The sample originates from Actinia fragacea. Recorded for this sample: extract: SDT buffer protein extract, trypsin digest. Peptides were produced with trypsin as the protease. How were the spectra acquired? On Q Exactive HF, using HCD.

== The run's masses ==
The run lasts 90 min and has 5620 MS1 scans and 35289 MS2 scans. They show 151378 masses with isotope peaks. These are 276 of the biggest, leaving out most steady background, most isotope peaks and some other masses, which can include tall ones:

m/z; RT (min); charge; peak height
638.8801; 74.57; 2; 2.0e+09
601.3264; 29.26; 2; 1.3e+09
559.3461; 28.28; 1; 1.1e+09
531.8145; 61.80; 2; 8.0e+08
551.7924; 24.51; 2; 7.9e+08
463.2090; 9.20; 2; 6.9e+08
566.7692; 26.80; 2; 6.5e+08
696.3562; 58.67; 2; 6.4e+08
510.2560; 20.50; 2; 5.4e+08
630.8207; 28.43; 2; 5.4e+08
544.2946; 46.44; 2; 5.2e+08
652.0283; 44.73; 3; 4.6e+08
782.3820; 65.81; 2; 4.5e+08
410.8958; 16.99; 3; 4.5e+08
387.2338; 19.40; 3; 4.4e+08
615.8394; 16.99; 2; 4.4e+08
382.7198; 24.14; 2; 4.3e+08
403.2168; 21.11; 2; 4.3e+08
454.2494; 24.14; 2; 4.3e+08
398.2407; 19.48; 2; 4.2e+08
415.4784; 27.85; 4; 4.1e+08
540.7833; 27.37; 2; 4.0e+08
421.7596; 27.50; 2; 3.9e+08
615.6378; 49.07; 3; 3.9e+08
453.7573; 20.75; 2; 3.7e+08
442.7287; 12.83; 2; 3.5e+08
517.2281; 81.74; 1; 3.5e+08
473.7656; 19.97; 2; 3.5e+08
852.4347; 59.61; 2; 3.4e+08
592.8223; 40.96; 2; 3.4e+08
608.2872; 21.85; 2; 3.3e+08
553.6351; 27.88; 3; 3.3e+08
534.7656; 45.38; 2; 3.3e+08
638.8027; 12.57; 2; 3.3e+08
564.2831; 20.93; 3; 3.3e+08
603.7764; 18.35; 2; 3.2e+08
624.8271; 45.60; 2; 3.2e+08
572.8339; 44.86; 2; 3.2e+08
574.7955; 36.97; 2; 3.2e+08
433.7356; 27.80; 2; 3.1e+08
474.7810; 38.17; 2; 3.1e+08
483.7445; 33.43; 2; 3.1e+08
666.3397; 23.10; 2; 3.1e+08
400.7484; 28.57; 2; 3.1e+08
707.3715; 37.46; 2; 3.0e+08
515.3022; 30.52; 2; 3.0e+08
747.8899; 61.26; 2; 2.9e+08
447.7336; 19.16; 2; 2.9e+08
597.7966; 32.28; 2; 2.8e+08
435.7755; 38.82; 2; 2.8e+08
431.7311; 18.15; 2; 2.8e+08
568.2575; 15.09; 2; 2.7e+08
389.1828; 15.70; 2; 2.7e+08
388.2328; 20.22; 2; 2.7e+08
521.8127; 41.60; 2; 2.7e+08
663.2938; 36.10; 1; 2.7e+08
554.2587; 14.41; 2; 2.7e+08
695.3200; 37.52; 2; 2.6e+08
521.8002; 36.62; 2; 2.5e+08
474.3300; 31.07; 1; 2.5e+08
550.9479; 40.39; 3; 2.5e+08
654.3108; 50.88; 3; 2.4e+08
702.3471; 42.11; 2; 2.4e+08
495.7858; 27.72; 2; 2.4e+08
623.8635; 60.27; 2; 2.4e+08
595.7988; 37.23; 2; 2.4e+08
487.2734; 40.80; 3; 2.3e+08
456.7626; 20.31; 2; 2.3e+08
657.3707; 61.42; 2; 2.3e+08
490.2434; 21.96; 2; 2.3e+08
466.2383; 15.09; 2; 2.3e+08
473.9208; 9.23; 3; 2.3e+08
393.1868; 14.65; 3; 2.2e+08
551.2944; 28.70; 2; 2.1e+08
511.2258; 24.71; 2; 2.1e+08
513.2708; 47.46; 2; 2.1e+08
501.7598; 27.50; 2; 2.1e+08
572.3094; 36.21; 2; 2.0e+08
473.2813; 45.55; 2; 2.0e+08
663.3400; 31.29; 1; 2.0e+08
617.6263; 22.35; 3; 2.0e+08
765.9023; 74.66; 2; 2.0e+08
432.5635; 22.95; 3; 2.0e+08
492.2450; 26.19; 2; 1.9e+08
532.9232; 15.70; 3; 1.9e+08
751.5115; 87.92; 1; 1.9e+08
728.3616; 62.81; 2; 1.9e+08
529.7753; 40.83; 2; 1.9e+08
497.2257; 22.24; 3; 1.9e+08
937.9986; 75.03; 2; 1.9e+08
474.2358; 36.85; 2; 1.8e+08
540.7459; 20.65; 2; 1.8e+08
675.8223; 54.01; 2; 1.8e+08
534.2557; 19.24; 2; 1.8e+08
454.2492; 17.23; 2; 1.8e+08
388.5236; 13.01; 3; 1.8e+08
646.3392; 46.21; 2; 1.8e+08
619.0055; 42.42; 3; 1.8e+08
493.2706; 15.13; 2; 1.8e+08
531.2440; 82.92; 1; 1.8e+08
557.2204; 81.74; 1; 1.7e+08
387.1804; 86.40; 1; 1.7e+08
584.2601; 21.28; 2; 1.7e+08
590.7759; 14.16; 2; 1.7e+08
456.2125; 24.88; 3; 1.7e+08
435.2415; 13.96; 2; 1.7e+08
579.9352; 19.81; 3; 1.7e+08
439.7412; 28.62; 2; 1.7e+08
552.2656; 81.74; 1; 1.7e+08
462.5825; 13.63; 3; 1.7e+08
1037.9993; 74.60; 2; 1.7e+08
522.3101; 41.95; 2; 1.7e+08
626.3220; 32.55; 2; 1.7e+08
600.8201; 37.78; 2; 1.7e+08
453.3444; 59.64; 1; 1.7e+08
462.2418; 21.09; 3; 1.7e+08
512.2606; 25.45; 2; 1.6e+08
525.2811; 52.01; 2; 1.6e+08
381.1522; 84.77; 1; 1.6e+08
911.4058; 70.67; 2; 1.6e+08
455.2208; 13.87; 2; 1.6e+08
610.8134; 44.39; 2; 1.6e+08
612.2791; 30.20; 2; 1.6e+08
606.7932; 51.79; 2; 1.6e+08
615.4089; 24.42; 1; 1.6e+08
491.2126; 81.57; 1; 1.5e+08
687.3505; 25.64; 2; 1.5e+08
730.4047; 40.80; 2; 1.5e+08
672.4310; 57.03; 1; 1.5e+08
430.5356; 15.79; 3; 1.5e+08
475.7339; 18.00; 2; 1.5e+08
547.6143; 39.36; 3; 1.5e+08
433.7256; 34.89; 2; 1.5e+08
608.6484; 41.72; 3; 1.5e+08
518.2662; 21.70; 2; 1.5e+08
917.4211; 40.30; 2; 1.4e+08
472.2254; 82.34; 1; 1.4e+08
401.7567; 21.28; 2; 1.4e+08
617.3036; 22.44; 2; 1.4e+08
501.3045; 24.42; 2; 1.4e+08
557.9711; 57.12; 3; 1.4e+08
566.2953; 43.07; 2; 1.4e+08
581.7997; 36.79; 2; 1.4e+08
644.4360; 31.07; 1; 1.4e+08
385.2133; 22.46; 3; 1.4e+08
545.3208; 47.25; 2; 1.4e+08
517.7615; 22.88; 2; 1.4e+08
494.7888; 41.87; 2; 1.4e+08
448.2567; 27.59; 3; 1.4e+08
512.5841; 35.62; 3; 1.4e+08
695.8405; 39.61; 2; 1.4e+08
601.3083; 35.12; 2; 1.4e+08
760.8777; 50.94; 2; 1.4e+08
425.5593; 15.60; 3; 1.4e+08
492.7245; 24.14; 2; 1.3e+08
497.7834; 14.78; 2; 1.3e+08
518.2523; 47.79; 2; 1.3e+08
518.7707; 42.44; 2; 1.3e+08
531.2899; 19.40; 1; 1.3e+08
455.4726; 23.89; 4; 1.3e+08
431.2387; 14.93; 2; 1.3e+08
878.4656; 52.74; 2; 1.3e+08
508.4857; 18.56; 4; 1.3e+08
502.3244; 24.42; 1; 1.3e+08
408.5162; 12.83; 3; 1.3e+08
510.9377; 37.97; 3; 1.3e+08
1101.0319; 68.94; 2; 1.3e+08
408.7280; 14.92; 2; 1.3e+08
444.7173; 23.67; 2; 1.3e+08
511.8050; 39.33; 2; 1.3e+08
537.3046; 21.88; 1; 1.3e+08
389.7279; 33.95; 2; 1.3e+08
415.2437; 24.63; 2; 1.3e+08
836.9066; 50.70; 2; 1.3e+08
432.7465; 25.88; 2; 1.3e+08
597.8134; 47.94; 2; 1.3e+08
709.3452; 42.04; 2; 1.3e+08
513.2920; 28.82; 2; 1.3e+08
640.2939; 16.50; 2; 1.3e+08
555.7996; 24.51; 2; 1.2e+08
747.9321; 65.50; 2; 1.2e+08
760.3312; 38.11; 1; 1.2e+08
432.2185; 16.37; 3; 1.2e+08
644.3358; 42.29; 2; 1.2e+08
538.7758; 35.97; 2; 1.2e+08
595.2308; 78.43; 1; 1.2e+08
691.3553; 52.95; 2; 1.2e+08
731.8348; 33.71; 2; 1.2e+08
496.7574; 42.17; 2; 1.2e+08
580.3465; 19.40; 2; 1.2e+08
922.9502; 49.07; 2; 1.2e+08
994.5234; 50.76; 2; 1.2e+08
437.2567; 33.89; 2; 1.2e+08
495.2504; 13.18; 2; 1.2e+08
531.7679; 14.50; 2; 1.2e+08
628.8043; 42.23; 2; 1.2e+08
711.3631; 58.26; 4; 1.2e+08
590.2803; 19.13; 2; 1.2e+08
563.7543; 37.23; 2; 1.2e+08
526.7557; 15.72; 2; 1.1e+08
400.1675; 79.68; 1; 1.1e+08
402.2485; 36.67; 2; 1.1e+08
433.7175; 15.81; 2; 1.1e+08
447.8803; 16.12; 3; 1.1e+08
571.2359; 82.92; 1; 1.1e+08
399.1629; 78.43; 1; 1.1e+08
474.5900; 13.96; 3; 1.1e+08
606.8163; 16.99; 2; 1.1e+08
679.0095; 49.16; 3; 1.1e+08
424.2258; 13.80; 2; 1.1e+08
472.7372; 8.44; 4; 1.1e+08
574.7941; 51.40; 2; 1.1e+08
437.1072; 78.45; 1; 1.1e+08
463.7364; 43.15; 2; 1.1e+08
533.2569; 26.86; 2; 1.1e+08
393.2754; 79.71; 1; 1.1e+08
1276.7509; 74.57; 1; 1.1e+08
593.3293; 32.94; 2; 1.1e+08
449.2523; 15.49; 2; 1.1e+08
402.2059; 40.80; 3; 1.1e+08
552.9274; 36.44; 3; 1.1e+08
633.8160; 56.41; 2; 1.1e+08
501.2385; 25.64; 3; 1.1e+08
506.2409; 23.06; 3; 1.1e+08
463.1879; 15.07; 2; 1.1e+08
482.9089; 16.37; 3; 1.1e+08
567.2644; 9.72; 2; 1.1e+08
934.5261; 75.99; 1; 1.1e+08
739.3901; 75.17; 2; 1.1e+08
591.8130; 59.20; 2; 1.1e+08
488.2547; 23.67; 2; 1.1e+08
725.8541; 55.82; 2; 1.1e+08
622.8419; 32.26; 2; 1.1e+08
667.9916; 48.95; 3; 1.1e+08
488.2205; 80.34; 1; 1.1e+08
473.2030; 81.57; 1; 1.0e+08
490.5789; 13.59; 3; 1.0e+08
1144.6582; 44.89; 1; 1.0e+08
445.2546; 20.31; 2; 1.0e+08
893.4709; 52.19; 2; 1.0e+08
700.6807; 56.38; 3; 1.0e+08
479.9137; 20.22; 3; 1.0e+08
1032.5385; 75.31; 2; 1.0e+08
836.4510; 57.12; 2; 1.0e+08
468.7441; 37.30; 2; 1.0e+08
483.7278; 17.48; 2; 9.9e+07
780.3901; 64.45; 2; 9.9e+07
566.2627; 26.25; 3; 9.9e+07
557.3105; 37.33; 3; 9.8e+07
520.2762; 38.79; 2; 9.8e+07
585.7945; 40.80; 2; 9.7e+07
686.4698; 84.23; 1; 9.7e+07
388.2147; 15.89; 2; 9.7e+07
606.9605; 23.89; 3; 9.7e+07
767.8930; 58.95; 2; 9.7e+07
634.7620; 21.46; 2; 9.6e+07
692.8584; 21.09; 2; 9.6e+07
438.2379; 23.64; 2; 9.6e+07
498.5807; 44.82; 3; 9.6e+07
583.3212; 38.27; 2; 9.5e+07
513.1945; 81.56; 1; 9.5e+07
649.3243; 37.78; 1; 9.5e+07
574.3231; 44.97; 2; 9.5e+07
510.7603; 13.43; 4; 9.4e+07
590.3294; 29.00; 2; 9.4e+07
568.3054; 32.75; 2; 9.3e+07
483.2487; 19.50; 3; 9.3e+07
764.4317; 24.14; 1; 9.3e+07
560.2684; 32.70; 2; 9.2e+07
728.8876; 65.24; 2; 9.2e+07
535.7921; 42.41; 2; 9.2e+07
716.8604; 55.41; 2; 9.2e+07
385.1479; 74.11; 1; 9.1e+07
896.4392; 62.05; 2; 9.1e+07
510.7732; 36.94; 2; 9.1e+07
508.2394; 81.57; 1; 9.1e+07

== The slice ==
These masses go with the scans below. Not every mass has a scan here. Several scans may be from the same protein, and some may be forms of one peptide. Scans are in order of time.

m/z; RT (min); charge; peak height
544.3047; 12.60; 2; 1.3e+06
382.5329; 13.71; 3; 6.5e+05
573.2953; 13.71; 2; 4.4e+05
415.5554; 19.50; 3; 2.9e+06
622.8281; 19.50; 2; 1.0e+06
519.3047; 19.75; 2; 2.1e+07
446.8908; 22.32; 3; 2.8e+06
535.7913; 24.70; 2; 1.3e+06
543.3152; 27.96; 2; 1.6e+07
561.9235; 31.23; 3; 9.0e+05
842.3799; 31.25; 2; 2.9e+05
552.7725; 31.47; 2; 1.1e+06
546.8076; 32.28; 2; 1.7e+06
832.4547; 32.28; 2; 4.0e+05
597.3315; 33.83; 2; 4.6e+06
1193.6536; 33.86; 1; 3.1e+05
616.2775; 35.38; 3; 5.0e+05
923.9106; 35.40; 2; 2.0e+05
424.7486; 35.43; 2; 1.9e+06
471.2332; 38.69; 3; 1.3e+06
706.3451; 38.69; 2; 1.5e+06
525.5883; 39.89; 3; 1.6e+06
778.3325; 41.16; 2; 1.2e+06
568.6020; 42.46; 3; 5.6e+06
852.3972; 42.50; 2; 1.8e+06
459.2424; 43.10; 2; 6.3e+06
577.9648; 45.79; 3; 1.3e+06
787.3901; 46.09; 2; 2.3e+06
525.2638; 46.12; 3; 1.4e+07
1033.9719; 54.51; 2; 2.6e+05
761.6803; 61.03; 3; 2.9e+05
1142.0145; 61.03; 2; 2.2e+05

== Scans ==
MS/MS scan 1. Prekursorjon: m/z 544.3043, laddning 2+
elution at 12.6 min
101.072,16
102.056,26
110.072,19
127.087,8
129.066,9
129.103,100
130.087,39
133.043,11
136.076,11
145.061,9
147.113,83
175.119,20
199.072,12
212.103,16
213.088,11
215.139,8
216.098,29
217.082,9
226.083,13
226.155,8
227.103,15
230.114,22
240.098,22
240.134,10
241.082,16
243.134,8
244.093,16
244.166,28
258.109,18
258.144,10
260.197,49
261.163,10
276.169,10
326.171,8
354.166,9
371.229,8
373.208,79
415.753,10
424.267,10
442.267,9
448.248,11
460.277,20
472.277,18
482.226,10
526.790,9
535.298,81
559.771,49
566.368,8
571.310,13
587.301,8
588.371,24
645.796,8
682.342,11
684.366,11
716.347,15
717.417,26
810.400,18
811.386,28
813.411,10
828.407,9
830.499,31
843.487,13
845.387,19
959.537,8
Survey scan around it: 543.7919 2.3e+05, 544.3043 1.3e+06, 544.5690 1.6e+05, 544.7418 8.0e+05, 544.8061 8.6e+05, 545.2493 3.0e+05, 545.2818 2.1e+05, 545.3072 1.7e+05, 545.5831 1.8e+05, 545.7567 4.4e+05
Ion assignments: 147.113 = y1 +K, 260.197 = y2 +I, 460.277 = y4 +AE, 588.371 = y5 +K, 717.417 = y6 +E, 830.499 = y7 +I, 415.753 = y7 2+, 959.537 = y8 +E, 258.109 = b2 +QE, 828.407 = b7, 129.103 = y1-H2O, 130.087 = y1-NH3, 371.229 = y3-H2O, 442.267 = y4-H2O, 240.098 = b2-H2O, 241.082 = b2-NH3, 354.166 = b3-NH3, 482.226 = b4-H2O, 682.342 = b6-NH3, 810.400 = b7-H2O, 811.386 = b7-NH3, 101.072 = a1, 230.114 = a2, 535.298 = prec-H2O 2+, 215.139 = int EI-CO, 240.134 = int EK-H2O, 243.134 = int EI, 258.144 = int EK, 102.056 = immonium E
Leading candidate: QEIEKAEIK
Match probability: 99%
Protein: Tropomyosin-1-like (LOC116307355, A0A6P8J928, Actinia tenebrosa)

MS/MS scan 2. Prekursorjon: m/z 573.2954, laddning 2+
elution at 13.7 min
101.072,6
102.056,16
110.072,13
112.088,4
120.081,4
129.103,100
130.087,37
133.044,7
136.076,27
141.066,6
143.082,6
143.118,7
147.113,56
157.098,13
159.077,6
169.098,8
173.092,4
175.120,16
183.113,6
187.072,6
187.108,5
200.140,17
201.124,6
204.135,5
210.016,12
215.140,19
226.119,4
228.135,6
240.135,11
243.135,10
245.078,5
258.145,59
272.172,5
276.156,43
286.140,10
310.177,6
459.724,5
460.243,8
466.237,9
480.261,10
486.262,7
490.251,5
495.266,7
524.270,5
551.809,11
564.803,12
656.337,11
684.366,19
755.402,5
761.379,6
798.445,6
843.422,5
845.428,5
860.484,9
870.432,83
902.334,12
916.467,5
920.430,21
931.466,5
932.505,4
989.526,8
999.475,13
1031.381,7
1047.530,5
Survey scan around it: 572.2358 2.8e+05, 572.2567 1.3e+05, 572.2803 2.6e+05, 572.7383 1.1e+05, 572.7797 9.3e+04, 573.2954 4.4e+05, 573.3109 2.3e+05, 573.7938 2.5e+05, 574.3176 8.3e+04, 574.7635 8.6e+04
Ion assignments: 147.113 = y1 +K, 276.156 = y2 +E, 490.251 = y4 +VD, 761.379 = y6 +RD, 480.261 = y8 2+ +VV, 187.072 = b2 +AD, 286.140 = b3 +V, 656.337 = b6 +VRD, 755.402 = b7 +V, 870.432 = b8 +D, 999.475 = b9 +E, 129.103 = y1-H2O, 130.087 = y1-NH3, 843.422 = y7-NH3, 159.077 = a2, 258.145 = a3, 245.078 = int DE, 102.056 = immonium E, 112.088 = immonium R-NH3
Leading candidate: ADVVRDVDEK
Match probability: 99%
Protein: Tropomyosin-1-like (LOC116307355, A0A6P8J928, Actinia tenebrosa)

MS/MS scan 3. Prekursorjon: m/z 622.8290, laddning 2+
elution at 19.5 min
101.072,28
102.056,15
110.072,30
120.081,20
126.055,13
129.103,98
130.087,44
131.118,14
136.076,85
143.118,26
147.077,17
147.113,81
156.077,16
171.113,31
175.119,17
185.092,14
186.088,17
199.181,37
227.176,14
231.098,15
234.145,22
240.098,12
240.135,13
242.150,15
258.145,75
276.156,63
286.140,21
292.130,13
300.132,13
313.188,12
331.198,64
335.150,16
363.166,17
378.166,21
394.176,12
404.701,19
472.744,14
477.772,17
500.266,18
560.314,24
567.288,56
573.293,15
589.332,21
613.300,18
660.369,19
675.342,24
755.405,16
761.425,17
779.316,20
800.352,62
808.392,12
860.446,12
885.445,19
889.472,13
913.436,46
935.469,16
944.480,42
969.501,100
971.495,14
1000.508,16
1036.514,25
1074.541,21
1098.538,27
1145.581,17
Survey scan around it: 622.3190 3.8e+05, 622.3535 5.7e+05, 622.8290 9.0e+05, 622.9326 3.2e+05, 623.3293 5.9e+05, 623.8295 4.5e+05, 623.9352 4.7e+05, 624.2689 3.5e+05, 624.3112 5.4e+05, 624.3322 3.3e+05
Compared with scan 2, the neutral mass is about 99.07 Da heavier. Recurring here: that scan's y1 and y2. Shifted by that mass: scan 2's b2 to 286.140 (b3 here), b6 to 755.405 (b7 here), b8 to 969.501 (b9 here), b9 to 1098.538 (b10 here), y6 to 860.446 (y7 here).
Ion assignments: 147.113 = y1 +K, 276.156 = y2 +E, 860.446 = y7, 1074.541 = y9 +DV, 1145.581 = y10 +A, 573.293 = y10 2+, 171.113 = b2 +VA, 286.140 = b3 +D, 755.405 = b7, 969.501 = b9 +VD, 1098.538 = b10 +E, 129.103 = y1-H2O, 130.087 = y1-NH3, 143.118 = a2, 258.145 = a3, 102.056 = immonium E
Leading candidate: VADVVRDVDEK
Match probability: 99%
Protein: Tropomyosin-1-like (LOC116307355, A0A6P8J928, Actinia tenebrosa)

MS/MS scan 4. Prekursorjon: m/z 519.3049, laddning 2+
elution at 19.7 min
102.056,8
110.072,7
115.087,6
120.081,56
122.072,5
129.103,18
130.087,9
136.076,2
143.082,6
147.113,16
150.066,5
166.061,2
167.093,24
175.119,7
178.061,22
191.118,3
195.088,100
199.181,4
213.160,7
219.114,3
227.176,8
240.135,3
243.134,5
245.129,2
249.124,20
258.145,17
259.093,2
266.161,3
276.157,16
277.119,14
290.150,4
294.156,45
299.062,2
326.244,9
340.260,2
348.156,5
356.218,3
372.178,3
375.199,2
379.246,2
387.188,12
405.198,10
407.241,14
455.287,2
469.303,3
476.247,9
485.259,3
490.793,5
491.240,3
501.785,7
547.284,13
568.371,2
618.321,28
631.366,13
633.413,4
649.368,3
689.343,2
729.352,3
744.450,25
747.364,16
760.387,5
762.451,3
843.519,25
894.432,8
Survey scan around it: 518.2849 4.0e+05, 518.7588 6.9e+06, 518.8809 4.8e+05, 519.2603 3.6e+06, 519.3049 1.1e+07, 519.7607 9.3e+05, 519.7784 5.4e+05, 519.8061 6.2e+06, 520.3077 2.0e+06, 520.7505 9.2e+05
Ion assignments: no assignments
Leading candidate: no peptide assigned

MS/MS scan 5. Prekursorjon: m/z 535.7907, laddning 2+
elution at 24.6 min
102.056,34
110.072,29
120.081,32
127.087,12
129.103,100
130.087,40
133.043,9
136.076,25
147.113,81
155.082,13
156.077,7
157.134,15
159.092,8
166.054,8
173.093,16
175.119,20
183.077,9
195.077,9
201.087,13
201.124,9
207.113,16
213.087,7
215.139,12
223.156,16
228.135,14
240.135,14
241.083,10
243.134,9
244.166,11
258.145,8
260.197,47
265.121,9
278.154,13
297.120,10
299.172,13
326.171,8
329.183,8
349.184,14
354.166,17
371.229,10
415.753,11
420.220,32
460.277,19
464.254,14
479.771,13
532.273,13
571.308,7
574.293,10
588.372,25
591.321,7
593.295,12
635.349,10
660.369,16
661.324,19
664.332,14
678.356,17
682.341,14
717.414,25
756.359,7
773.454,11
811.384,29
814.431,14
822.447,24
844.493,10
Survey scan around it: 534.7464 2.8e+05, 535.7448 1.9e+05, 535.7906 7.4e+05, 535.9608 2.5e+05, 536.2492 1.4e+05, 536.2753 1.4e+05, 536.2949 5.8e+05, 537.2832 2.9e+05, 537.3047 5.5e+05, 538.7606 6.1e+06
Compared with scan 1, this peptide measures about 17.03 Da lighter. Shared peaks include that scan's y1, y2, y4, y5, y6 and y7 2+. Shifted by that mass: scan 1's b2 to 241.083, b7 to 811.384.
Ion assignments: 147.113 = y1 +K, 260.197 = y2 +I, 460.277 = y4 +AE, 588.372 = y5 +K, 717.414 = y6 +E, 415.753 = y7 2+ +I, 241.083 = b2 +(-17.03)-QE, 354.166 = b3 +I, 682.341 = b6 +EKA, 811.384 = b7 +E, 129.103 = y1-H2O, 130.087 = y1-NH3, 371.229 = y3-H2O, 593.295 = b5-H2O, 664.332 = b6-H2O, 213.087 = a2, 326.171 = a3, 329.183 = int EKA, 102.056 = immonium E
Leading candidate: (-17.03)-QEIEKAEIK
Match probability: 99%
Protein: Tropomyosin-1-like (LOC116307355, A0A6P8J928, Actinia tenebrosa)

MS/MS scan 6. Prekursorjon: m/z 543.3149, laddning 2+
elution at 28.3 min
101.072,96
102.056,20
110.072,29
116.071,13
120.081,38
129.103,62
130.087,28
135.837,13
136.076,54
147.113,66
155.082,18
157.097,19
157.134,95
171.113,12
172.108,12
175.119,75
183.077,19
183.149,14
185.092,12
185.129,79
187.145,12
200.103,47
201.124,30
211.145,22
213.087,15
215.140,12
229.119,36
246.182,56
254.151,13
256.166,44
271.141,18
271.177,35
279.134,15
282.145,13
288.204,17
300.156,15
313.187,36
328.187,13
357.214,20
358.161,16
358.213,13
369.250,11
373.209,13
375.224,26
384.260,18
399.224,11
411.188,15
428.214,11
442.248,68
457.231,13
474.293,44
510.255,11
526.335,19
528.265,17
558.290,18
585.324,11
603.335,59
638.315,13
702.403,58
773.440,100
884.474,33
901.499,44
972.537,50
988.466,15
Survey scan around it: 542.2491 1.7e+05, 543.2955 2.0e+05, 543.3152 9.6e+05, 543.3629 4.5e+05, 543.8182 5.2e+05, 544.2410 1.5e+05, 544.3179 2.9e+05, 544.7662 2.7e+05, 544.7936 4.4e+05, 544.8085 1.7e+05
Ion assignments: no assignments
Leading candidate: unknown

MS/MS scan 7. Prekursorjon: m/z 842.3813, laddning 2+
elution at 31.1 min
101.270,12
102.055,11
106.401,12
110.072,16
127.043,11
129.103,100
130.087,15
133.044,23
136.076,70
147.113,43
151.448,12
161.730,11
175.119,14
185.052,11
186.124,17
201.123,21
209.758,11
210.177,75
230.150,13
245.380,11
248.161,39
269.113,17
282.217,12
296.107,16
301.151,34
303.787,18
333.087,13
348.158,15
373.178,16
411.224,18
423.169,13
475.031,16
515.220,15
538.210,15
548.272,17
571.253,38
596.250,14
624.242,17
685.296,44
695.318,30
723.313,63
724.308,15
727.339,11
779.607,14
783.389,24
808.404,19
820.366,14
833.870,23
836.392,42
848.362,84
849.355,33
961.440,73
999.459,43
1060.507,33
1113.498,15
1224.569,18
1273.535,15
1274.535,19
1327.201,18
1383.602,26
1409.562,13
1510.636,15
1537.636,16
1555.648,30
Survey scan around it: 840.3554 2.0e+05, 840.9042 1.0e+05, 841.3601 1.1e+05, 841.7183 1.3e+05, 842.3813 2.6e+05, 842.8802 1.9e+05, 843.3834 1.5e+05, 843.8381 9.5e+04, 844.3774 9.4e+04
Ion assignments: 147.113 = y1 +K, 248.161 = y2 +T, 411.224 = y3 +Y, 571.253 = y4 +C(+57.02), 685.296 = y5 +N, 848.362 = y6 +Y, 961.440 = y7 +I, 1060.507 = y8 +V, 1383.602 = y10 +C(+57.02)Y, 1555.648 = y12 +GD, 186.124 = b2 +KG, 301.151 = b3 +D, 624.242 = b5 +C(+57.02)Y, 723.313 = b6 +V, 836.392 = b7 +I, 999.459 = b8 +Y, 1113.498 = b9 +N, 1273.535 = b10 +C(+57.02), 1537.636 = b12 +YT, 129.103 = y1-H2O, 130.087 = y1-NH3, 230.150 = y2-H2O, 596.250 = a5, 695.318 = a6, 808.404 = a7, 833.870 = prec-NH3 2+, 333.087 = int GDC(+57.02), 423.169 = int C(+57.02)YV, 133.044 = immonium C(cam), 136.076 = immonium Y, 1274.535 = b10 M+1
Leading candidate: KGDC(+57.02)YVIYNC(+57.02)YTK
Match probability: 99%
Protein: Adseverin-like (LOC116296709, A0A6P8I6H3, Actinia tenebrosa)

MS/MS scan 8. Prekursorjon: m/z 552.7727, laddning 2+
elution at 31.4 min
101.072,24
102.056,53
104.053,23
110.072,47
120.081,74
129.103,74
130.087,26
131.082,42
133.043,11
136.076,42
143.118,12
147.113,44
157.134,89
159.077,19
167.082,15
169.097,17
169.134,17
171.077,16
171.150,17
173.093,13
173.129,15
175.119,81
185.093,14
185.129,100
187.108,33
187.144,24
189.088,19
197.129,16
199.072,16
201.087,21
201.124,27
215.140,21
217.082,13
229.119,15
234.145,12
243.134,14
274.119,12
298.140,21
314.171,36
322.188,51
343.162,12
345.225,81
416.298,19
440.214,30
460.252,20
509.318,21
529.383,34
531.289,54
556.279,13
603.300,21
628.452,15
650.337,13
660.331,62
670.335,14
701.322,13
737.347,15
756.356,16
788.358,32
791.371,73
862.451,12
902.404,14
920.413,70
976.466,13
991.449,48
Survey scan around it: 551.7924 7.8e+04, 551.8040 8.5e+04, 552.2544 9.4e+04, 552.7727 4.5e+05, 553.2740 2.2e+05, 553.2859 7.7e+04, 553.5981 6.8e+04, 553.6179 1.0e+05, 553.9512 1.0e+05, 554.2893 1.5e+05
Ion assignments: 175.119 = y1 +R, 345.225 = y3 +GL, 460.252 = y4 +D, 531.289 = y5 +A, 660.331 = y6 +E, 791.371 = y7 +M, 920.413 = y8 +E, 991.449 = y9 +A, 185.129 = b2 +IA, 314.171 = b3 +E, 902.404 = y8-H2O, 157.134 = a2, 102.056 = immonium E, 104.053 = immonium M
Leading candidate: IAEMEADGLR
Match probability: 99%
Protein: Tropomyosin-1-like (LOC116307355, A0A6P8J928, Actinia tenebrosa)

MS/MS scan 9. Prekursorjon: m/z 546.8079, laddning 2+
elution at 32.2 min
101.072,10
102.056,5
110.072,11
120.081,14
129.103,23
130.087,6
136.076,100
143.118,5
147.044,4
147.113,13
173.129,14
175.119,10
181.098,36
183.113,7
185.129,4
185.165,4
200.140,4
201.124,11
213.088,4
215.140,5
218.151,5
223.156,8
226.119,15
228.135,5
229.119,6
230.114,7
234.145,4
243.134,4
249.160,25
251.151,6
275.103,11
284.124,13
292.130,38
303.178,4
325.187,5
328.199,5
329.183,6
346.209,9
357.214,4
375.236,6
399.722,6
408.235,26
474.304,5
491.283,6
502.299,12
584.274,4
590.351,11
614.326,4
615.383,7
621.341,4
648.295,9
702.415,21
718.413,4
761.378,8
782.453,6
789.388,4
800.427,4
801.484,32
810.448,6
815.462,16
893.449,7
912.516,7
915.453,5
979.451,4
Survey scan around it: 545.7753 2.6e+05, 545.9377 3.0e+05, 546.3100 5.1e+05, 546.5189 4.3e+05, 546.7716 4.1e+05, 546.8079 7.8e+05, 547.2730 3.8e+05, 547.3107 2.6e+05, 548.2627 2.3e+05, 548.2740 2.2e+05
Ion assignments: 147.113 = y1 +K, 218.151 = y2 +A, 346.209 = y3 +Q, 502.299 = y5 +GV, 615.383 = y6 +L, 702.415 = y7 +S, 801.484 = y8 +V, 292.130 = b2 +YQ, 129.103 = y1-H2O, 130.087 = y1-NH3, 200.140 = y2-H2O, 201.124 = y2-NH3, 328.199 = y3-H2O, 329.183 = y3-NH3, 912.516 = y9-NH3, 275.103 = b2-NH3, 228.135 = int QV, 357.214 = int VSLG, 101.072 = immonium Q, 136.076 = immonium Y
Leading candidate: YQVSLGVQAK
Match probability: 99%
Protein: Tropomyosin-1-like (LOC116307355, A0A6P8J928, Actinia tenebrosa)

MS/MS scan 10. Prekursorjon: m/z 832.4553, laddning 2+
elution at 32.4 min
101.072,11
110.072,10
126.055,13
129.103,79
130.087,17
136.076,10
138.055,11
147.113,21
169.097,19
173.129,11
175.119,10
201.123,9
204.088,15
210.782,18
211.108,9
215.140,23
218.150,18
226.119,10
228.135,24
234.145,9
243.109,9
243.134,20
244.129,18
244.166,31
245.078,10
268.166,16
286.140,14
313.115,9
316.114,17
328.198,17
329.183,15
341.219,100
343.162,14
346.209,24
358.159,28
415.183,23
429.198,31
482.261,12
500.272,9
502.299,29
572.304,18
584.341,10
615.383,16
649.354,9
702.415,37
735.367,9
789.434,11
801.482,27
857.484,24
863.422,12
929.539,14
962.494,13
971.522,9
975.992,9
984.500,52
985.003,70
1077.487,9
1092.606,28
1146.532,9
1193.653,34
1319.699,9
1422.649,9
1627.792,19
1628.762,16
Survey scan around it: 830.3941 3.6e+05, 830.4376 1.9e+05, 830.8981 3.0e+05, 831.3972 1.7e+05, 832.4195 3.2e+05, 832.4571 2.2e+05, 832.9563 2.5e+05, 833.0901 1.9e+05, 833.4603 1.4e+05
Relative to scan 9, this peptide measures about 571.29 Da heavier. The two peak together, so the shorter may have broken off the longer in the ion source. Shared peaks include scan 9's y1, y2, y3, y5, y6, y7 and y8. Shifted by that mass: that scan's b2 to 863.422 (b7 here).
Ion assignments: 147.113 = y1 +K, 218.150 = y2 +A, 346.209 = y3 +Q, 502.299 = y5 +GV, 615.383 = y6 +L, 702.415 = y7 +S, 801.482 = y8 +V, 929.539 = y9 +Q, 1092.606 = y10 +Y, 1193.653 = y11 +T, 228.135 = b2 +LN, 343.162 = b3 +D, 572.304 = b5 +KT, 735.367 = b6 +Y, 863.422 = b7 +Q, 962.494 = b8 +V, 129.103 = y1-H2O, 130.087 = y1-NH3, 201.123 = y2-NH3, 328.198 = y3-H2O, 329.183 = y3-NH3, 211.108 = b2-NH3, 101.072 = immonium Q, 136.076 = immonium Y
Leading candidate: LNDKTYQVSLGVQAK
Match probability: 99%
Protein: Tropomyosin-1-like (LOC116307355, A0A6P8J928, Actinia tenebrosa)

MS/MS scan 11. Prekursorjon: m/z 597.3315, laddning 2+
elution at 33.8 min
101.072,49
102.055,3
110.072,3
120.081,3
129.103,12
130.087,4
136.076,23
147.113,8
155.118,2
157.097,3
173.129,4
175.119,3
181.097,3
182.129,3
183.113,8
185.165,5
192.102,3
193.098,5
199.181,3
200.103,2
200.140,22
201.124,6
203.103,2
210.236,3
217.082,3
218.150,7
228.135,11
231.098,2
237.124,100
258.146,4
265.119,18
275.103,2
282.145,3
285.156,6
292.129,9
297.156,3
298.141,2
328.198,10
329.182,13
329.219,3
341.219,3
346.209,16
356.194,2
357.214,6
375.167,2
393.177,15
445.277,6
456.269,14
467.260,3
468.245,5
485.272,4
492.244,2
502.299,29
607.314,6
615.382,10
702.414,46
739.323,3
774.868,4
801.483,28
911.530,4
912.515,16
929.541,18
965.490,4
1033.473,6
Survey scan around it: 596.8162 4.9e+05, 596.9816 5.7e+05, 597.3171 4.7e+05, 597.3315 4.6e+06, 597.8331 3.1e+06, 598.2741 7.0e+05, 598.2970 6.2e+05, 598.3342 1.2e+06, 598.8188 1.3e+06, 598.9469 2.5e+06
Against scan 9, the neutral mass is about 101.05 Da heavier. Shared peaks include that scan's y1, y2, y3, y5, y6, y7 and y8. Shifted by that mass: that scan's b2 to 393.177 (b3 here).
Ion assignments: 147.113 = y1 +K, 218.150 = y2 +A, 346.209 = y3 +Q, 445.277 = y4 +V, 502.299 = y5 +G, 615.382 = y6 +L, 702.414 = y7 +S, 801.483 = y8 +V, 929.541 = y9 +Q, 265.119 = b2 +TY, 393.177 = b3 +Q, 492.244 = b4 +V, 129.103 = y1-H2O, 130.087 = y1-NH3, 200.140 = y2-H2O, 201.124 = y2-NH3, 328.198 = y3-H2O, 329.182 = y3-NH3, 485.272 = y5-NH3, 911.530 = y9-H2O, 912.515 = y9-NH3, 456.269 = y9-H2O 2+, 375.167 = b3-H2O, 237.124 = a2, 157.097 = int GV, 200.103 = int QA, 228.135 = int QV, 258.146 = int SLG, 285.156 = int GVQ, 292.129 = int YQ, 356.194 = int GVQA, 357.214 = int VSLG, 101.072 = immonium Q, 136.076 = immonium Y
Leading candidate: TYQVSLGVQAK
Match probability: 99%
Protein: Tropomyosin-1-like (LOC116307355, A0A6P8J928, Actinia tenebrosa)

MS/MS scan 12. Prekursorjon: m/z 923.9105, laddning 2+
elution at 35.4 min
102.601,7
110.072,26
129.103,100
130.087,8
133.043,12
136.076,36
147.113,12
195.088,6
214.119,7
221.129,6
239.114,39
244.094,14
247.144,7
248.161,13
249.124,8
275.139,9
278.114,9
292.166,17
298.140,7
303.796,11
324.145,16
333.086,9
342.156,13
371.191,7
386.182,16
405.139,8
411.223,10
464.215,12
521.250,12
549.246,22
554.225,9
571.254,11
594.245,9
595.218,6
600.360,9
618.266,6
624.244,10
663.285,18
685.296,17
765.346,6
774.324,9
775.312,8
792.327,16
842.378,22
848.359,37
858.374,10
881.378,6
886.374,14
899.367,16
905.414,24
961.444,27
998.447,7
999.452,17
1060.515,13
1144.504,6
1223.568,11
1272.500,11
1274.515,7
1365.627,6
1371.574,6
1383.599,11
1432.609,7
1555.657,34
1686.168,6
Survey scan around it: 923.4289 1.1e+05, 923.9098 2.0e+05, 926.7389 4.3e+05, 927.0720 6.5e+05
Compared with scan 7, the neutral mass is about 163.06 Da heavier. Recurring here: scan 7's y3, y4, y5, y6, y7, y8, y10 and y12. Moved by the same mass: that scan's b3 to 464.215 (b4 here), b6 to 886.374 (b7 here), b7 to 999.452 (b8 here).
Ion assignments: 147.113 = y1 +K, 248.161 = y2 +T, 411.223 = y3 +Y, 571.254 = y4 +C(+57.02), 685.296 = y5 +N, 848.359 = y6 +Y, 961.444 = y7 +I, 1060.515 = y8 +V, 1223.568 = y9 +Y, 1383.599 = y10 +C(+57.02), 1555.657 = y12 +GD, 842.378 = y13 2+ +K, 292.166 = b2 +YK, 464.215 = b4 +GD, 624.244 = b5 +C(+57.02), 886.374 = b7 +YV, 999.452 = b8 +I, 129.103 = y1-H2O, 130.087 = y1-NH3, 554.225 = y4-NH3, 275.139 = b2-NH3, 1144.504 = b9-H2O, 333.086 = int GDC(+57.02), 133.043 = immonium C(cam), 136.076 = immonium Y
Leading candidate: YKGDC(+57.02)YVIYNC(+57.02)YTK
Match probability: 99%
Protein: Adseverin-like (LOC116296709, A0A6P8I6H3, Actinia tenebrosa)

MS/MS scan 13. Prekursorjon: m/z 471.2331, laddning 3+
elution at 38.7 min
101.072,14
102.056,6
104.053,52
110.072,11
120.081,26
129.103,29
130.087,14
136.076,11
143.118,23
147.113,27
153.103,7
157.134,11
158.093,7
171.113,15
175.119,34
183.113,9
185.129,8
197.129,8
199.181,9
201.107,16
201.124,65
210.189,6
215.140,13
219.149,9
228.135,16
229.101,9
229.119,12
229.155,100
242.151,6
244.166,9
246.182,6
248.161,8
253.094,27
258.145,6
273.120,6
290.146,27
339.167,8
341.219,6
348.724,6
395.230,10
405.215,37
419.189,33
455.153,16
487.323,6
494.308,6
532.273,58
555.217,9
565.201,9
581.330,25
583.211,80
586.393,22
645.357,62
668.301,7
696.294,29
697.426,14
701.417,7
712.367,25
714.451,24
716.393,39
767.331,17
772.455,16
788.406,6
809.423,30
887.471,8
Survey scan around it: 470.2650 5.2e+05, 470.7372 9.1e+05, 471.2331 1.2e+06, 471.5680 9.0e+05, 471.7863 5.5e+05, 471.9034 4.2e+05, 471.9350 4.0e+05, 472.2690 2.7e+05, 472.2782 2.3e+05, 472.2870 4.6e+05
Ion assignments: 175.119 = y1 +R, 290.146 = y2 +D, 419.189 = y3 +E, 532.273 = y4 +L, 645.357 = y5 +L, 716.393 = y6 +A, 253.094 = b2 +DH, 455.153 = b4 +SD, 583.211 = b5 +Q, 696.294 = b6 +I, 767.331 = b7 +A, 158.093 = y1-NH3, 273.120 = y2-NH3, 565.201 = b5-H2O, 555.217 = a5, 668.301 = a6, 101.072 = immonium Q, 102.056 = immonium E, 110.072 = immonium H
Leading candidate: DHSDQIALLEDR
Match probability: 99%
Protein: Tropomyosin-1-like (LOC116307355, A0A6P8J928, Actinia tenebrosa)

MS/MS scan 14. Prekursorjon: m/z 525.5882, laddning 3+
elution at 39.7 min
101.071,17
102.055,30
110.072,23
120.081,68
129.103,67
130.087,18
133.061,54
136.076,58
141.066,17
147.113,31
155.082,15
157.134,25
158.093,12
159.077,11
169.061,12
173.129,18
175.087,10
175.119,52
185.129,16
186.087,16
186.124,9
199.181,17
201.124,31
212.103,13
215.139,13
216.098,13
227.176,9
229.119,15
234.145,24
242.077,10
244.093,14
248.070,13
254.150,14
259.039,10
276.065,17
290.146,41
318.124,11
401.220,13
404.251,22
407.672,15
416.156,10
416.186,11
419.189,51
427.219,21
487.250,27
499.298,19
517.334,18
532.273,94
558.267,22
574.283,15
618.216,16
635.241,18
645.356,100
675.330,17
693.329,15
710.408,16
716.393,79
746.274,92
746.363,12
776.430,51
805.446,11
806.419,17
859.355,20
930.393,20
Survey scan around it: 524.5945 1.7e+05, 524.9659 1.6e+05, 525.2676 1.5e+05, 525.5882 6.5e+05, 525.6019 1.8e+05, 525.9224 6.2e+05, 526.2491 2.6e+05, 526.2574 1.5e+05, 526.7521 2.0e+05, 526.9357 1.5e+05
Compared with scan 13, the neutral mass is about 163.07 Da heavier. The peaks in common include that scan's y1, y2, y3, y4, y5 and y6. Shifted by that mass: that scan's b2 to 416.156 (b3 here), b4 to 618.216 (b5 here), b5 to 746.274 (b6 here), b6 to 859.355 (b7 here), b7 to 930.393 (b8 here).
Ion assignments: 175.119 = y1 +R, 290.146 = y2 +D, 419.189 = y3 +E, 532.273 = y4 +L, 645.356 = y5 +L, 716.393 = y6 +A, 416.156 = b3 +YDH, 618.216 = b5 +SD, 746.274 = b6 +Q, 859.355 = b7 +I, 930.393 = b8 +A, 158.093 = y1-NH3, 101.071 = immonium Q, 102.055 = immonium E, 110.072 = immonium H, 136.076 = immonium Y
Leading candidate: YDHSDQIALLEDR
Match probability: 99%
Protein: Tropomyosin-1-like (LOC116307355, A0A6P8J928, Actinia tenebrosa)

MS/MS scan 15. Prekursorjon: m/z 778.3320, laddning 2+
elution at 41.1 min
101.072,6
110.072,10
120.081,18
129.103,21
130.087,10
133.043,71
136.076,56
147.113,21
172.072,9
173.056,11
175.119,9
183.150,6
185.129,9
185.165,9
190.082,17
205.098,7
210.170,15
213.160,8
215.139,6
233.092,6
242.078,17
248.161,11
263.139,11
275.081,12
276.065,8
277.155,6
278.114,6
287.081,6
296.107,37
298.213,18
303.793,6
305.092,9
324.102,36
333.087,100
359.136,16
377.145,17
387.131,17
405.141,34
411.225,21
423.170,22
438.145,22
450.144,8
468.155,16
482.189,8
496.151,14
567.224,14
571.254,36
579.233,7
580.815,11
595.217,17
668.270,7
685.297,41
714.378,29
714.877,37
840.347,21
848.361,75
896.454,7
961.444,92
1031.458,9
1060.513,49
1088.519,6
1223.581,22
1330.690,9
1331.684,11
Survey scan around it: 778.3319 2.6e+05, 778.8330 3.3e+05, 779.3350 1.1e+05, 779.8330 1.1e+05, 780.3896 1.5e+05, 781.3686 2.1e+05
Compared with scan 7, the neutral mass is about 128.10 Da lighter. Shared peaks include that scan's y1, y2, y3, y4, y5, y6, y7 and y8. Moved by the same mass: that scan's b3 to 173.056 (b2 here), b5 to 496.151 (b4 here), b6 to 595.217 (b5 here).
Ion assignments: 147.113 = y1 +K, 248.161 = y2 +T, 411.225 = y3 +Y, 571.254 = y4 +C(+57.02), 685.297 = y5 +N, 848.361 = y6 +Y, 961.444 = y7 +I, 1060.513 = y8 +V, 1223.581 = y9 +Y, 173.056 = b2 +GD, 333.087 = b3 +C(+57.02), 496.151 = b4 +Y, 595.217 = b5 +V, 129.103 = y1-H2O, 130.087 = y1-NH3, 668.270 = y5-NH3, 305.092 = a3, 468.155 = a4, 567.224 = a5, 185.165 = int VI-CO, 213.160 = int VI, 263.139 = int YV, 275.081 = int NC(+57.02), 276.065 = int DC(+57.02), 277.155 = int IY, 278.114 = int YN, 296.107 = int C(+57.02)Y-CO, 324.102 = int C(+57.02)Y, 423.170 = int C(+57.02)YV, 438.145 = int YNC(+57.02), 133.043 = immonium C(cam), 136.076 = immonium Y
Leading candidate: GDC(+57.02)YVIYNC(+57.02)YTK
Match probability: 99%
Protein: Adseverin-like (LOC116296709, A0A6P8I6H3, Actinia tenebrosa)

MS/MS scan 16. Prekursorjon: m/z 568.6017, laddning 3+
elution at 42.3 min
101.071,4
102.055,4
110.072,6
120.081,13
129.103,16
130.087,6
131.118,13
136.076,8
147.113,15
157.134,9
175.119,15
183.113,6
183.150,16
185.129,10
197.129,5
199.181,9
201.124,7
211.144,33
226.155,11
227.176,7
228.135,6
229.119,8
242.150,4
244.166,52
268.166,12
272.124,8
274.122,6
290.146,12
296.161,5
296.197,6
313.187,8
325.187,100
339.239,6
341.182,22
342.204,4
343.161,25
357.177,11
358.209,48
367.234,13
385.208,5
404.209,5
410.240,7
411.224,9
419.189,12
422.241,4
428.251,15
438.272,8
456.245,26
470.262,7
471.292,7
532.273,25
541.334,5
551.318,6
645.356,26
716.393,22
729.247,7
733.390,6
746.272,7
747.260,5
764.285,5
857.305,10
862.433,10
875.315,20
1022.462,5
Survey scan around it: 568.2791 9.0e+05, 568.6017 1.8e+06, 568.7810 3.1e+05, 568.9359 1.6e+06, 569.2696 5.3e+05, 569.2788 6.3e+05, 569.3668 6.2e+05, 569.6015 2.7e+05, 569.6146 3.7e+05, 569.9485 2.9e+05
Relative to scan 14, this peptide measures about 129.04 Da heavier. Recurring here: that scan's y1, y2, y3, y4, y5 and y6. Shifted by that mass: that scan's b5 to 747.260 (b6 here), b6 to 875.315 (b7 here).
Ion assignments: 175.119 = y1 +R, 290.146 = y2 +D, 419.189 = y3 +E, 532.273 = y4 +L, 645.356 = y5 +L, 716.393 = y6 +A, 747.260 = b6, 875.315 = b7 +Q, 470.262 = y8-H2O 2+, 729.247 = b6-H2O, 857.305 = b7-H2O, 102.055 = a1, 313.187 = int QIA, 357.177 = int DQI, 101.071 = immonium Q, 110.072 = immonium H, 136.076 = immonium Y
Leading candidate: EYDHSDQIALLEDR
Match probability: 99%
Protein: Tropomyosin-1-like (LOC116307355, A0A6P8J928, Actinia tenebrosa)

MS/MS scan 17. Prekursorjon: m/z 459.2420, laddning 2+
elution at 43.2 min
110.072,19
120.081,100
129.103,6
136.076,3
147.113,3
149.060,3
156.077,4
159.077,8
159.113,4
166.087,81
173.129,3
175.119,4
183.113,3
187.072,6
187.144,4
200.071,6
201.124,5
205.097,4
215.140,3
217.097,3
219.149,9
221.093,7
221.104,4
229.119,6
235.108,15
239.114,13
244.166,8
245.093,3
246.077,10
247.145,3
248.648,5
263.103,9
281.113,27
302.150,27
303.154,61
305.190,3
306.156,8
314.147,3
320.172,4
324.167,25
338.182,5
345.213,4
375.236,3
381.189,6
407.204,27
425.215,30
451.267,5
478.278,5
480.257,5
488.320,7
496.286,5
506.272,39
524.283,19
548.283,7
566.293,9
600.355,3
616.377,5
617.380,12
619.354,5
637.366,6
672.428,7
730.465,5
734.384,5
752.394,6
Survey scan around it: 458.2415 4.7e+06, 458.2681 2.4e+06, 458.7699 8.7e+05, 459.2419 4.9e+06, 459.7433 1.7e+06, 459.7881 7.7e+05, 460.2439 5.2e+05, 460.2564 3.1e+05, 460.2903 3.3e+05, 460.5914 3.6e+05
Ion assignments: 166.087 = y1 +F, 281.113 = y2 +D, 324.167 = b3 +SVH, 425.215 = b4 +T, 524.283 = b5 +V, 637.366 = b6 +I, 752.394 = b7 +D, 263.103 = y2-H2O, 306.156 = b3-H2O, 407.204 = b4-H2O, 506.272 = b5-H2O, 619.354 = b6-H2O, 734.384 = b7-H2O, 159.113 = a2, 496.286 = a5, 173.129 = int TV-CO, 183.113 = int TV-H2O, 201.124 = int TV, 221.104 = int HT-H2O, 229.119 = int ID, 239.114 = int HT, 320.172 = int VHT-H2O, 338.182 = int VHT, 451.267 = int HTVI, 110.072 = immonium H, 120.081 = immonium F
Leading candidate: SVHTVIDF
Match probability: 99%
Protein: Adseverin-like (LOC116296709, A0A6P8I6H3, Actinia tenebrosa)

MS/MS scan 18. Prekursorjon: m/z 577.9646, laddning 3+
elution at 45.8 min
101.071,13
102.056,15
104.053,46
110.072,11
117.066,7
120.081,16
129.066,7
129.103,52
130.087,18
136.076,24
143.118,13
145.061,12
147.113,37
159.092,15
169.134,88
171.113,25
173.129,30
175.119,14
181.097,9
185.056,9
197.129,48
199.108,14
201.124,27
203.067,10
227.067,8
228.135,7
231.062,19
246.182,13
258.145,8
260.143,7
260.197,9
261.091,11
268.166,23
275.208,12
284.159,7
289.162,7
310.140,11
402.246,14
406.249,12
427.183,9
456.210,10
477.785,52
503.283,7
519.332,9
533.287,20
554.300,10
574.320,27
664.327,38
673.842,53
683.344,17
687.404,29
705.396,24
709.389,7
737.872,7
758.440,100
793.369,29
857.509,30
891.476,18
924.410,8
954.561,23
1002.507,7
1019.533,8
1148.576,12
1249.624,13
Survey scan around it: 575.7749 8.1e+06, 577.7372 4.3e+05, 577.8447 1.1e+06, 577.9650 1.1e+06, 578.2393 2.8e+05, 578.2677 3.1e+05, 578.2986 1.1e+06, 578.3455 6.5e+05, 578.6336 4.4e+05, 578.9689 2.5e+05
Ion assignments: 147.113 = y1 +K, 275.208 = y2 +K, 406.249 = y3 +M, 519.332 = y4 +I, 705.396 = y6 +GE, 891.476 = y7 +W, 1019.533 = y8 +Q, 1148.576 = y9 +E, 1249.624 = y10 +T, 673.842 = y11 2+ +P, 737.872 = y13 2+ +GA, 145.061 = b2 +SG, 258.145 = b3 +I, 129.103 = y1-H2O, 130.087 = y1-NH3, 1002.507 = y8-NH3, 117.066 = a2, 228.135 = int GIG, 456.210 = int PTEQ, 101.071 = immonium Q, 102.056 = immonium E, 104.053 = immonium M, 159.092 = immonium W
Leading candidate: SGIGAPTEQWGEIMKK
Match probability: 99%
Protein: Uncharacterized protein LOC116290039 (LOC116290039, A0A6P8H8X8, Actinia tenebrosa)
Probable second peptide in the scan: LSPVALAQEVK (2+), giving 201.124 = b2, 246.182 = y2, 503.283 = y4, 574.320 = y5, 687.404 = y6, 758.440 = y7, 857.509 = y8, 954.561 = y9

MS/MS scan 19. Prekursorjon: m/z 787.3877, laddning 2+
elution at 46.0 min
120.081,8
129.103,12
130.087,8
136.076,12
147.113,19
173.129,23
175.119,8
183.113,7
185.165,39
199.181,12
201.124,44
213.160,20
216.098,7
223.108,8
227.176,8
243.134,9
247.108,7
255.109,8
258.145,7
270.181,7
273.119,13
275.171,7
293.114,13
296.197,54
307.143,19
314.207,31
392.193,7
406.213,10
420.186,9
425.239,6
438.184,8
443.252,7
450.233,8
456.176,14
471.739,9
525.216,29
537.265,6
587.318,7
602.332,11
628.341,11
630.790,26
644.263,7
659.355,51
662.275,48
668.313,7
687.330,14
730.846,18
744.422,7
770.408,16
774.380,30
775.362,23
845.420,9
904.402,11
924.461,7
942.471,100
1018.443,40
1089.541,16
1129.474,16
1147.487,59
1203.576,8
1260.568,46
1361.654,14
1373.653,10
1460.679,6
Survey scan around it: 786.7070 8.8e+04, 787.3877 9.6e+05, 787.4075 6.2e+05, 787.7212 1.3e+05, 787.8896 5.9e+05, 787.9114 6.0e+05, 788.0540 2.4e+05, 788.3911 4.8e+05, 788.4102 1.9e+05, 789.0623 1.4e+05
Ion assignments: 147.113 = y1 +K, 307.143 = y2 +C(+57.02), 438.184 = y3 +M, 525.216 = y4 +S, 662.275 = y5 +H, 775.362 = y6 +I, 904.402 = y7 +E, 1018.443 = y8 +N, 1147.487 = y9 +E, 1260.568 = y10 +L, 630.790 = y10 2+, 1373.653 = y11 +I, 687.330 = y11 2+, 1460.679 = y12 +S, 730.846 = y12 2+, 201.124 = b2 +IS, 314.207 = b3 +I, 129.103 = y1-H2O, 130.087 = y1-NH3, 644.263 = y5-H2O, 1129.474 = y9-H2O, 183.113 = b2-H2O, 296.197 = b3-H2O, 173.129 = a2, 199.181 = int IL-CO, 227.176 = int IL, 243.134 = int LE, 443.252 = int SILE
Leading candidate: ISILENEIHSMC(+57.02)K
Match probability: 99%
Protein: Tropomyosin-1-like (LOC116307355, A0A6P8J928, Actinia tenebrosa)

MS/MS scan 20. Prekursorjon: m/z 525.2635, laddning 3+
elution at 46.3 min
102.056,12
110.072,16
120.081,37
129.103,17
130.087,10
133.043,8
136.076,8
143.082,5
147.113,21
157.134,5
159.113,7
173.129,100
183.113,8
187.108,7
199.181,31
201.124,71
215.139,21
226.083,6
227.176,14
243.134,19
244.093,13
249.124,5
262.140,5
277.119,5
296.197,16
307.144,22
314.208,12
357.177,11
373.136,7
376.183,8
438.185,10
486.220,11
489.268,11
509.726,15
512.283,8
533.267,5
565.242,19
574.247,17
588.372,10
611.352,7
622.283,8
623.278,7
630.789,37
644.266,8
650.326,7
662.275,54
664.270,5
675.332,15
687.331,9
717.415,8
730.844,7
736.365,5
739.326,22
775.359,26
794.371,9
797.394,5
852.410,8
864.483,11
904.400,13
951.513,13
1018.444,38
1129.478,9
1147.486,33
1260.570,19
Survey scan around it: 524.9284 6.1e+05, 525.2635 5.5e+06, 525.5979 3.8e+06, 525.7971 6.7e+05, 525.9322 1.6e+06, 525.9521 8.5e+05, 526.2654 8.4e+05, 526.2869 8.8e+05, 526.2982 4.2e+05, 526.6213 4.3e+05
The same neutral mass as scan 19, at another charge and at about the same time. Shared peaks include scan 19's y6, y7, y8, y9, y10, y10 2+, y11 2+ and y12 2+.
Ion assignments: 147.113 = y1 +K, 307.144 = y2 +C(+57.02), 438.185 = y3 +M, 662.275 = y5 +HS, 775.359 = y6 +I, 904.400 = y7 +E, 1018.444 = y8 +N, 509.726 = y8 2+, 1147.486 = y9 +E, 574.247 = y9 2+, 1260.570 = y10 +L, 630.789 = y10 2+, 687.331 = y11 2+ +I, 730.844 = y12 2+ +S, 201.124 = b2 +IS, 314.208 = b3 +I, 129.103 = y1-H2O, 130.087 = y1-NH3, 644.266 = y5-H2O, 1129.478 = y9-H2O, 565.242 = y9-H2O 2+, 183.113 = b2-H2O, 296.197 = b3-H2O, 173.129 = a2, 199.181 = int IL-CO, 215.139 = int LE-CO, 226.083 = int EN-H2O, 227.176 = int IL, 243.134 = int LE, 244.093 = int EN, 357.177 = int LEN, 373.136 = int ENE, 486.220 = int LENE, 102.056 = immonium E, 110.072 = immonium H, 133.043 = immonium C(cam)
Leading candidate: ISILENEIHSMC(+57.02)K
Match probability: 99%
Protein: Tropomyosin-1-like (LOC116307355, A0A6P8J928, Actinia tenebrosa)

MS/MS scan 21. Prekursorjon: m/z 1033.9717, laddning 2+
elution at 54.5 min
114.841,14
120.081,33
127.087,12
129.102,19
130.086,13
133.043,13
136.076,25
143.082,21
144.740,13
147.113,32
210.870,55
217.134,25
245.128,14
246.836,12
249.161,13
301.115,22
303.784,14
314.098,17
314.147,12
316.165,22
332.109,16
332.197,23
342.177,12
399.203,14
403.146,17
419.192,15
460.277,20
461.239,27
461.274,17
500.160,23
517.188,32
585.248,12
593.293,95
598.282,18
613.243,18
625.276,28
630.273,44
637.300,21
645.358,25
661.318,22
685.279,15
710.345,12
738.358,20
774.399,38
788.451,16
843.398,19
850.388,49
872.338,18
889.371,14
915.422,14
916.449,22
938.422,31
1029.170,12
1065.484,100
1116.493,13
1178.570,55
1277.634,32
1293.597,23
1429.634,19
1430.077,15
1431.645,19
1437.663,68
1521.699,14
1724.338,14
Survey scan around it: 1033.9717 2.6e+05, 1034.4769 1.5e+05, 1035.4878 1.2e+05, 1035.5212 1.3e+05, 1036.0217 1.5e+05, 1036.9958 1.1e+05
Ion assignments: 147.113 = y1 +K, 593.293 = y5, 850.388 = y8 +GAE, 1065.484 = y10 +SQ, 1178.570 = y11 +I, 1277.634 = y12 +V, 1437.663 = y13 +C(+57.02), 332.109 = b3 +DTD, 403.146 = b4 +A, 517.188 = b5 +N, 630.273 = b6 +I, 889.371 = b8 +C(+57.02)V, 129.102 = y1-H2O, 130.086 = y1-NH3, 314.098 = b3-H2O, 500.160 = b5-NH3, 613.243 = b6-NH3, 872.338 = b8-NH3, 301.115 = int DAN, 120.081 = immonium F, 133.043 = immonium C(cam)
Leading candidate: DTDANIC(+57.02)VISQGAEPDSFK
Match probability: 99%
Protein: Adseverin-like (LOC116296709, A0A6P8I6H3, Actinia tenebrosa)

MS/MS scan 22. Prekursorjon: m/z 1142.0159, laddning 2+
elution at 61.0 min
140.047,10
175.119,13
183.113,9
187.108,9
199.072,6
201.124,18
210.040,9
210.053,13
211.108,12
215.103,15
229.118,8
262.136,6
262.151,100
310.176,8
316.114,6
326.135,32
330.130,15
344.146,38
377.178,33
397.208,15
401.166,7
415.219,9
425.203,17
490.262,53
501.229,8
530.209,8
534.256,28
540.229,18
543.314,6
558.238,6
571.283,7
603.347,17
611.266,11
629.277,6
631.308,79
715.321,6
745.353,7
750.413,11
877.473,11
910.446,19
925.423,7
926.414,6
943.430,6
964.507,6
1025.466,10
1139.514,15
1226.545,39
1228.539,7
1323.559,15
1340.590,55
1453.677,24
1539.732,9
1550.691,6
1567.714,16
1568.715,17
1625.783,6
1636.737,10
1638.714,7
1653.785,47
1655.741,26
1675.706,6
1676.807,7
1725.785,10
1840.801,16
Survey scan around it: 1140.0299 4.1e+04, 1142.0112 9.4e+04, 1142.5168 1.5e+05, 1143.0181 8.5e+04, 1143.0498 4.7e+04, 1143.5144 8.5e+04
Ion assignments: 175.119 = y1 +R, 262.151 = y2 +S, 377.178 = y3 +D, 490.262 = y4 +L, 603.347 = y5 +I, 750.413 = y6 +F, 910.446 = y7 +C(+57.02), 1025.466 = y8 +D, 1139.514 = y9 +N, 1226.545 = y10 +S, 1340.590 = y11 +N, 1453.677 = y12 +L, 1567.714 = y13 +N, 1725.785 = y15 +AS, 1840.801 = y16 +D, 229.118 = b2 +EV, 344.146 = b3 +D, 558.238 = b5 +VD, 629.277 = b6 +A, 943.430 = b9 +SNL, 1323.559 = y11-NH3, 1550.691 = y13-NH3, 1636.737 = y14-H2O, 211.108 = b2-H2O, 326.135 = b3-H2O, 425.203 = b4-H2O, 540.229 = b5-H2O, 611.266 = b6-H2O, 925.423 = b9-H2O, 926.414 = b9-NH3, 201.124 = a2, 187.108 = int VD-CO, 215.103 = int VD, 330.130 = int DVD, 401.166 = int DVDA, 1568.715 = y13 M+1
Leading candidate: EVDVDASNLNSNDC(+57.02)FILDSR
Match probability: 99%
Protein: Adseverin-like (LOC116296709, A0A6P8I6H3, Actinia tenebrosa)

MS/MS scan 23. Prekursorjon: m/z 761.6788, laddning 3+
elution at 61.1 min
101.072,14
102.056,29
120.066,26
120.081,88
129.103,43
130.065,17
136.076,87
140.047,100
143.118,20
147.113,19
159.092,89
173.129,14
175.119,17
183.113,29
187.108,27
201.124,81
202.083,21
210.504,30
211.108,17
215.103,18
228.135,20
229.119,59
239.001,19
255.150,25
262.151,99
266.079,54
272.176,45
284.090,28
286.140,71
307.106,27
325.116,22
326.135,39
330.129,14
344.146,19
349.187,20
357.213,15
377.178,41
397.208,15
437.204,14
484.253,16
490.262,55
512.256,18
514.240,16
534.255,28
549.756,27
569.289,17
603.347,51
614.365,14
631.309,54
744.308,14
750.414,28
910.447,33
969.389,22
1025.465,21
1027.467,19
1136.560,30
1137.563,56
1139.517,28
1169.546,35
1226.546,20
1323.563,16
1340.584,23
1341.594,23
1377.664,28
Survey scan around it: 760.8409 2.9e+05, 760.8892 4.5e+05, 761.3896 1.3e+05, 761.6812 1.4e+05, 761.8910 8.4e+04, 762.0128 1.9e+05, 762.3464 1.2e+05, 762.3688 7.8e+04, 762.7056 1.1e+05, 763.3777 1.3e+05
Same neutral mass as scan 22, in a different charge state and at about the same time. Shared peaks include scan 22's y4, y5, y6, y7, y8, y9, y10 and y11.
Ion assignments: 175.119 = y1 +R, 262.151 = y2 +S, 377.178 = y3 +D, 490.262 = y4 +L, 603.347 = y5 +I, 750.414 = y6 +F, 910.447 = y7 +C(+57.02), 1025.465 = y8 +D, 1139.517 = y9 +N, 1226.546 = y10 +S, 1340.584 = y11 +N, 229.119 = b2 +EV, 344.146 = b3 +D, 1323.563 = y11-NH3, 211.108 = b2-H2O, 326.135 = b3-H2O, 102.056 = a1, 201.124 = a2, 286.140 = int VDA, 330.129 = int DVD, 120.081 = immonium F, 1341.594 = y11 M+1
Leading candidate: EVDVDASNLNSNDC(+57.02)FILDSR
Match probability: 99%
Protein: Adseverin-like (LOC116296709, A0A6P8I6H3, Actinia tenebrosa)

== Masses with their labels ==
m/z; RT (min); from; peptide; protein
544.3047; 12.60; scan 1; QEIEKAEIK; Tropomyosin-1-like (A0A6P8J928)
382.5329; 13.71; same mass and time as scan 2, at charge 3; ADVVRDVDEK; Tropomyosin-1-like (A0A6P8J928)
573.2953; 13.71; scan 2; ADVVRDVDEK; Tropomyosin-1-like (A0A6P8J928)
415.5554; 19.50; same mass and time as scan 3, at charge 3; VADVVRDVDEK; Tropomyosin-1-like (A0A6P8J928)
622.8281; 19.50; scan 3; VADVVRDVDEK; Tropomyosin-1-like (A0A6P8J928)
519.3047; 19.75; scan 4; unknown; -
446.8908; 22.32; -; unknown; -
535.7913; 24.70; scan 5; (-17.03)-QEIEKAEIK; Tropomyosin-1-like (A0A6P8J928)
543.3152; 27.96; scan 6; unknown; -
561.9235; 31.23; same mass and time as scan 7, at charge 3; KGDC(+57.02)YVIYNC(+57.02)YTK; Adseverin-like (A0A6P8I6H3)
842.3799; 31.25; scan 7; KGDC(+57.02)YVIYNC(+57.02)YTK; Adseverin-like (A0A6P8I6H3)
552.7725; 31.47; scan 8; IAEMEADGLR; Tropomyosin-1-like (A0A6P8J928)
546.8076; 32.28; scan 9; YQVSLGVQAK; Tropomyosin-1-like (A0A6P8J928)
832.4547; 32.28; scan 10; LNDKTYQVSLGVQAK; Tropomyosin-1-like (A0A6P8J928)
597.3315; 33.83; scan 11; TYQVSLGVQAK; Tropomyosin-1-like (A0A6P8J928)
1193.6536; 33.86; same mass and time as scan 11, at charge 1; TYQVSLGVQAK; Tropomyosin-1-like (A0A6P8J928)
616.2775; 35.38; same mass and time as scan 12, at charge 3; YKGDC(+57.02)YVIYNC(+57.02)YTK; Adseverin-like (A0A6P8I6H3)
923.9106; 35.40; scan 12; YKGDC(+57.02)YVIYNC(+57.02)YTK; Adseverin-like (A0A6P8I6H3)
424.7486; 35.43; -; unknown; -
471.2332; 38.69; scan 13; DHSDQIALLEDR; Tropomyosin-1-like (A0A6P8J928)
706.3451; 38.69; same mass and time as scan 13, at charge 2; DHSDQIALLEDR; Tropomyosin-1-like (A0A6P8J928)
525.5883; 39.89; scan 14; YDHSDQIALLEDR; Tropomyosin-1-like (A0A6P8J928)
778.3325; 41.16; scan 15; GDC(+57.02)YVIYNC(+57.02)YTK; Adseverin-like (A0A6P8I6H3)
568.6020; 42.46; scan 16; EYDHSDQIALLEDR; Tropomyosin-1-like (A0A6P8J928)
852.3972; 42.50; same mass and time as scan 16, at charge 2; EYDHSDQIALLEDR; Tropomyosin-1-like (A0A6P8J928)
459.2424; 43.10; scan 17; SVHTVIDF; Adseverin-like (A0A6P8I6H3)
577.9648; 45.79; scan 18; SGIGAPTEQWGEIMKK; Uncharacterized protein LOC116290039 (A0A6P8H8X8)
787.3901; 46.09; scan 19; ISILENEIHSMC(+57.02)K; Tropomyosin-1-like (A0A6P8J928)
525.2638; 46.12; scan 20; ISILENEIHSMC(+57.02)K; Tropomyosin-1-like (A0A6P8J928)
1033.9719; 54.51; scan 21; DTDANIC(+57.02)VISQGAEPDSFK; Adseverin-like (A0A6P8I6H3)
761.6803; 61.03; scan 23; EVDVDASNLNSNDC(+57.02)FILDSR; Adseverin-like (A0A6P8I6H3)
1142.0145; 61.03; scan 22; EVDVDASNLNSNDC(+57.02)FILDSR; Adseverin-like (A0A6P8I6H3)

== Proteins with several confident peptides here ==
- Scans 1, 2, 3, 5, 8, 9, 10, 11, 13, 14, 16, 19 and 20: 11 peptides of Tropomyosin-1-like (LOC116307355, A0A6P8J928, Actinia tenebrosa). These scans cover residues 13-21, 38-47, 60-74, 92-116 and 148-160 of its 244 residues.
- Scans 7, 12, 15, 17, 21, 22 and 23: 6 peptides of Adseverin-like (LOC116296709, A0A6P8I6H3, Actinia tenebrosa). These scans cover residues 43-56, 385-392, 551-570 and 717-735 of its 836 residues.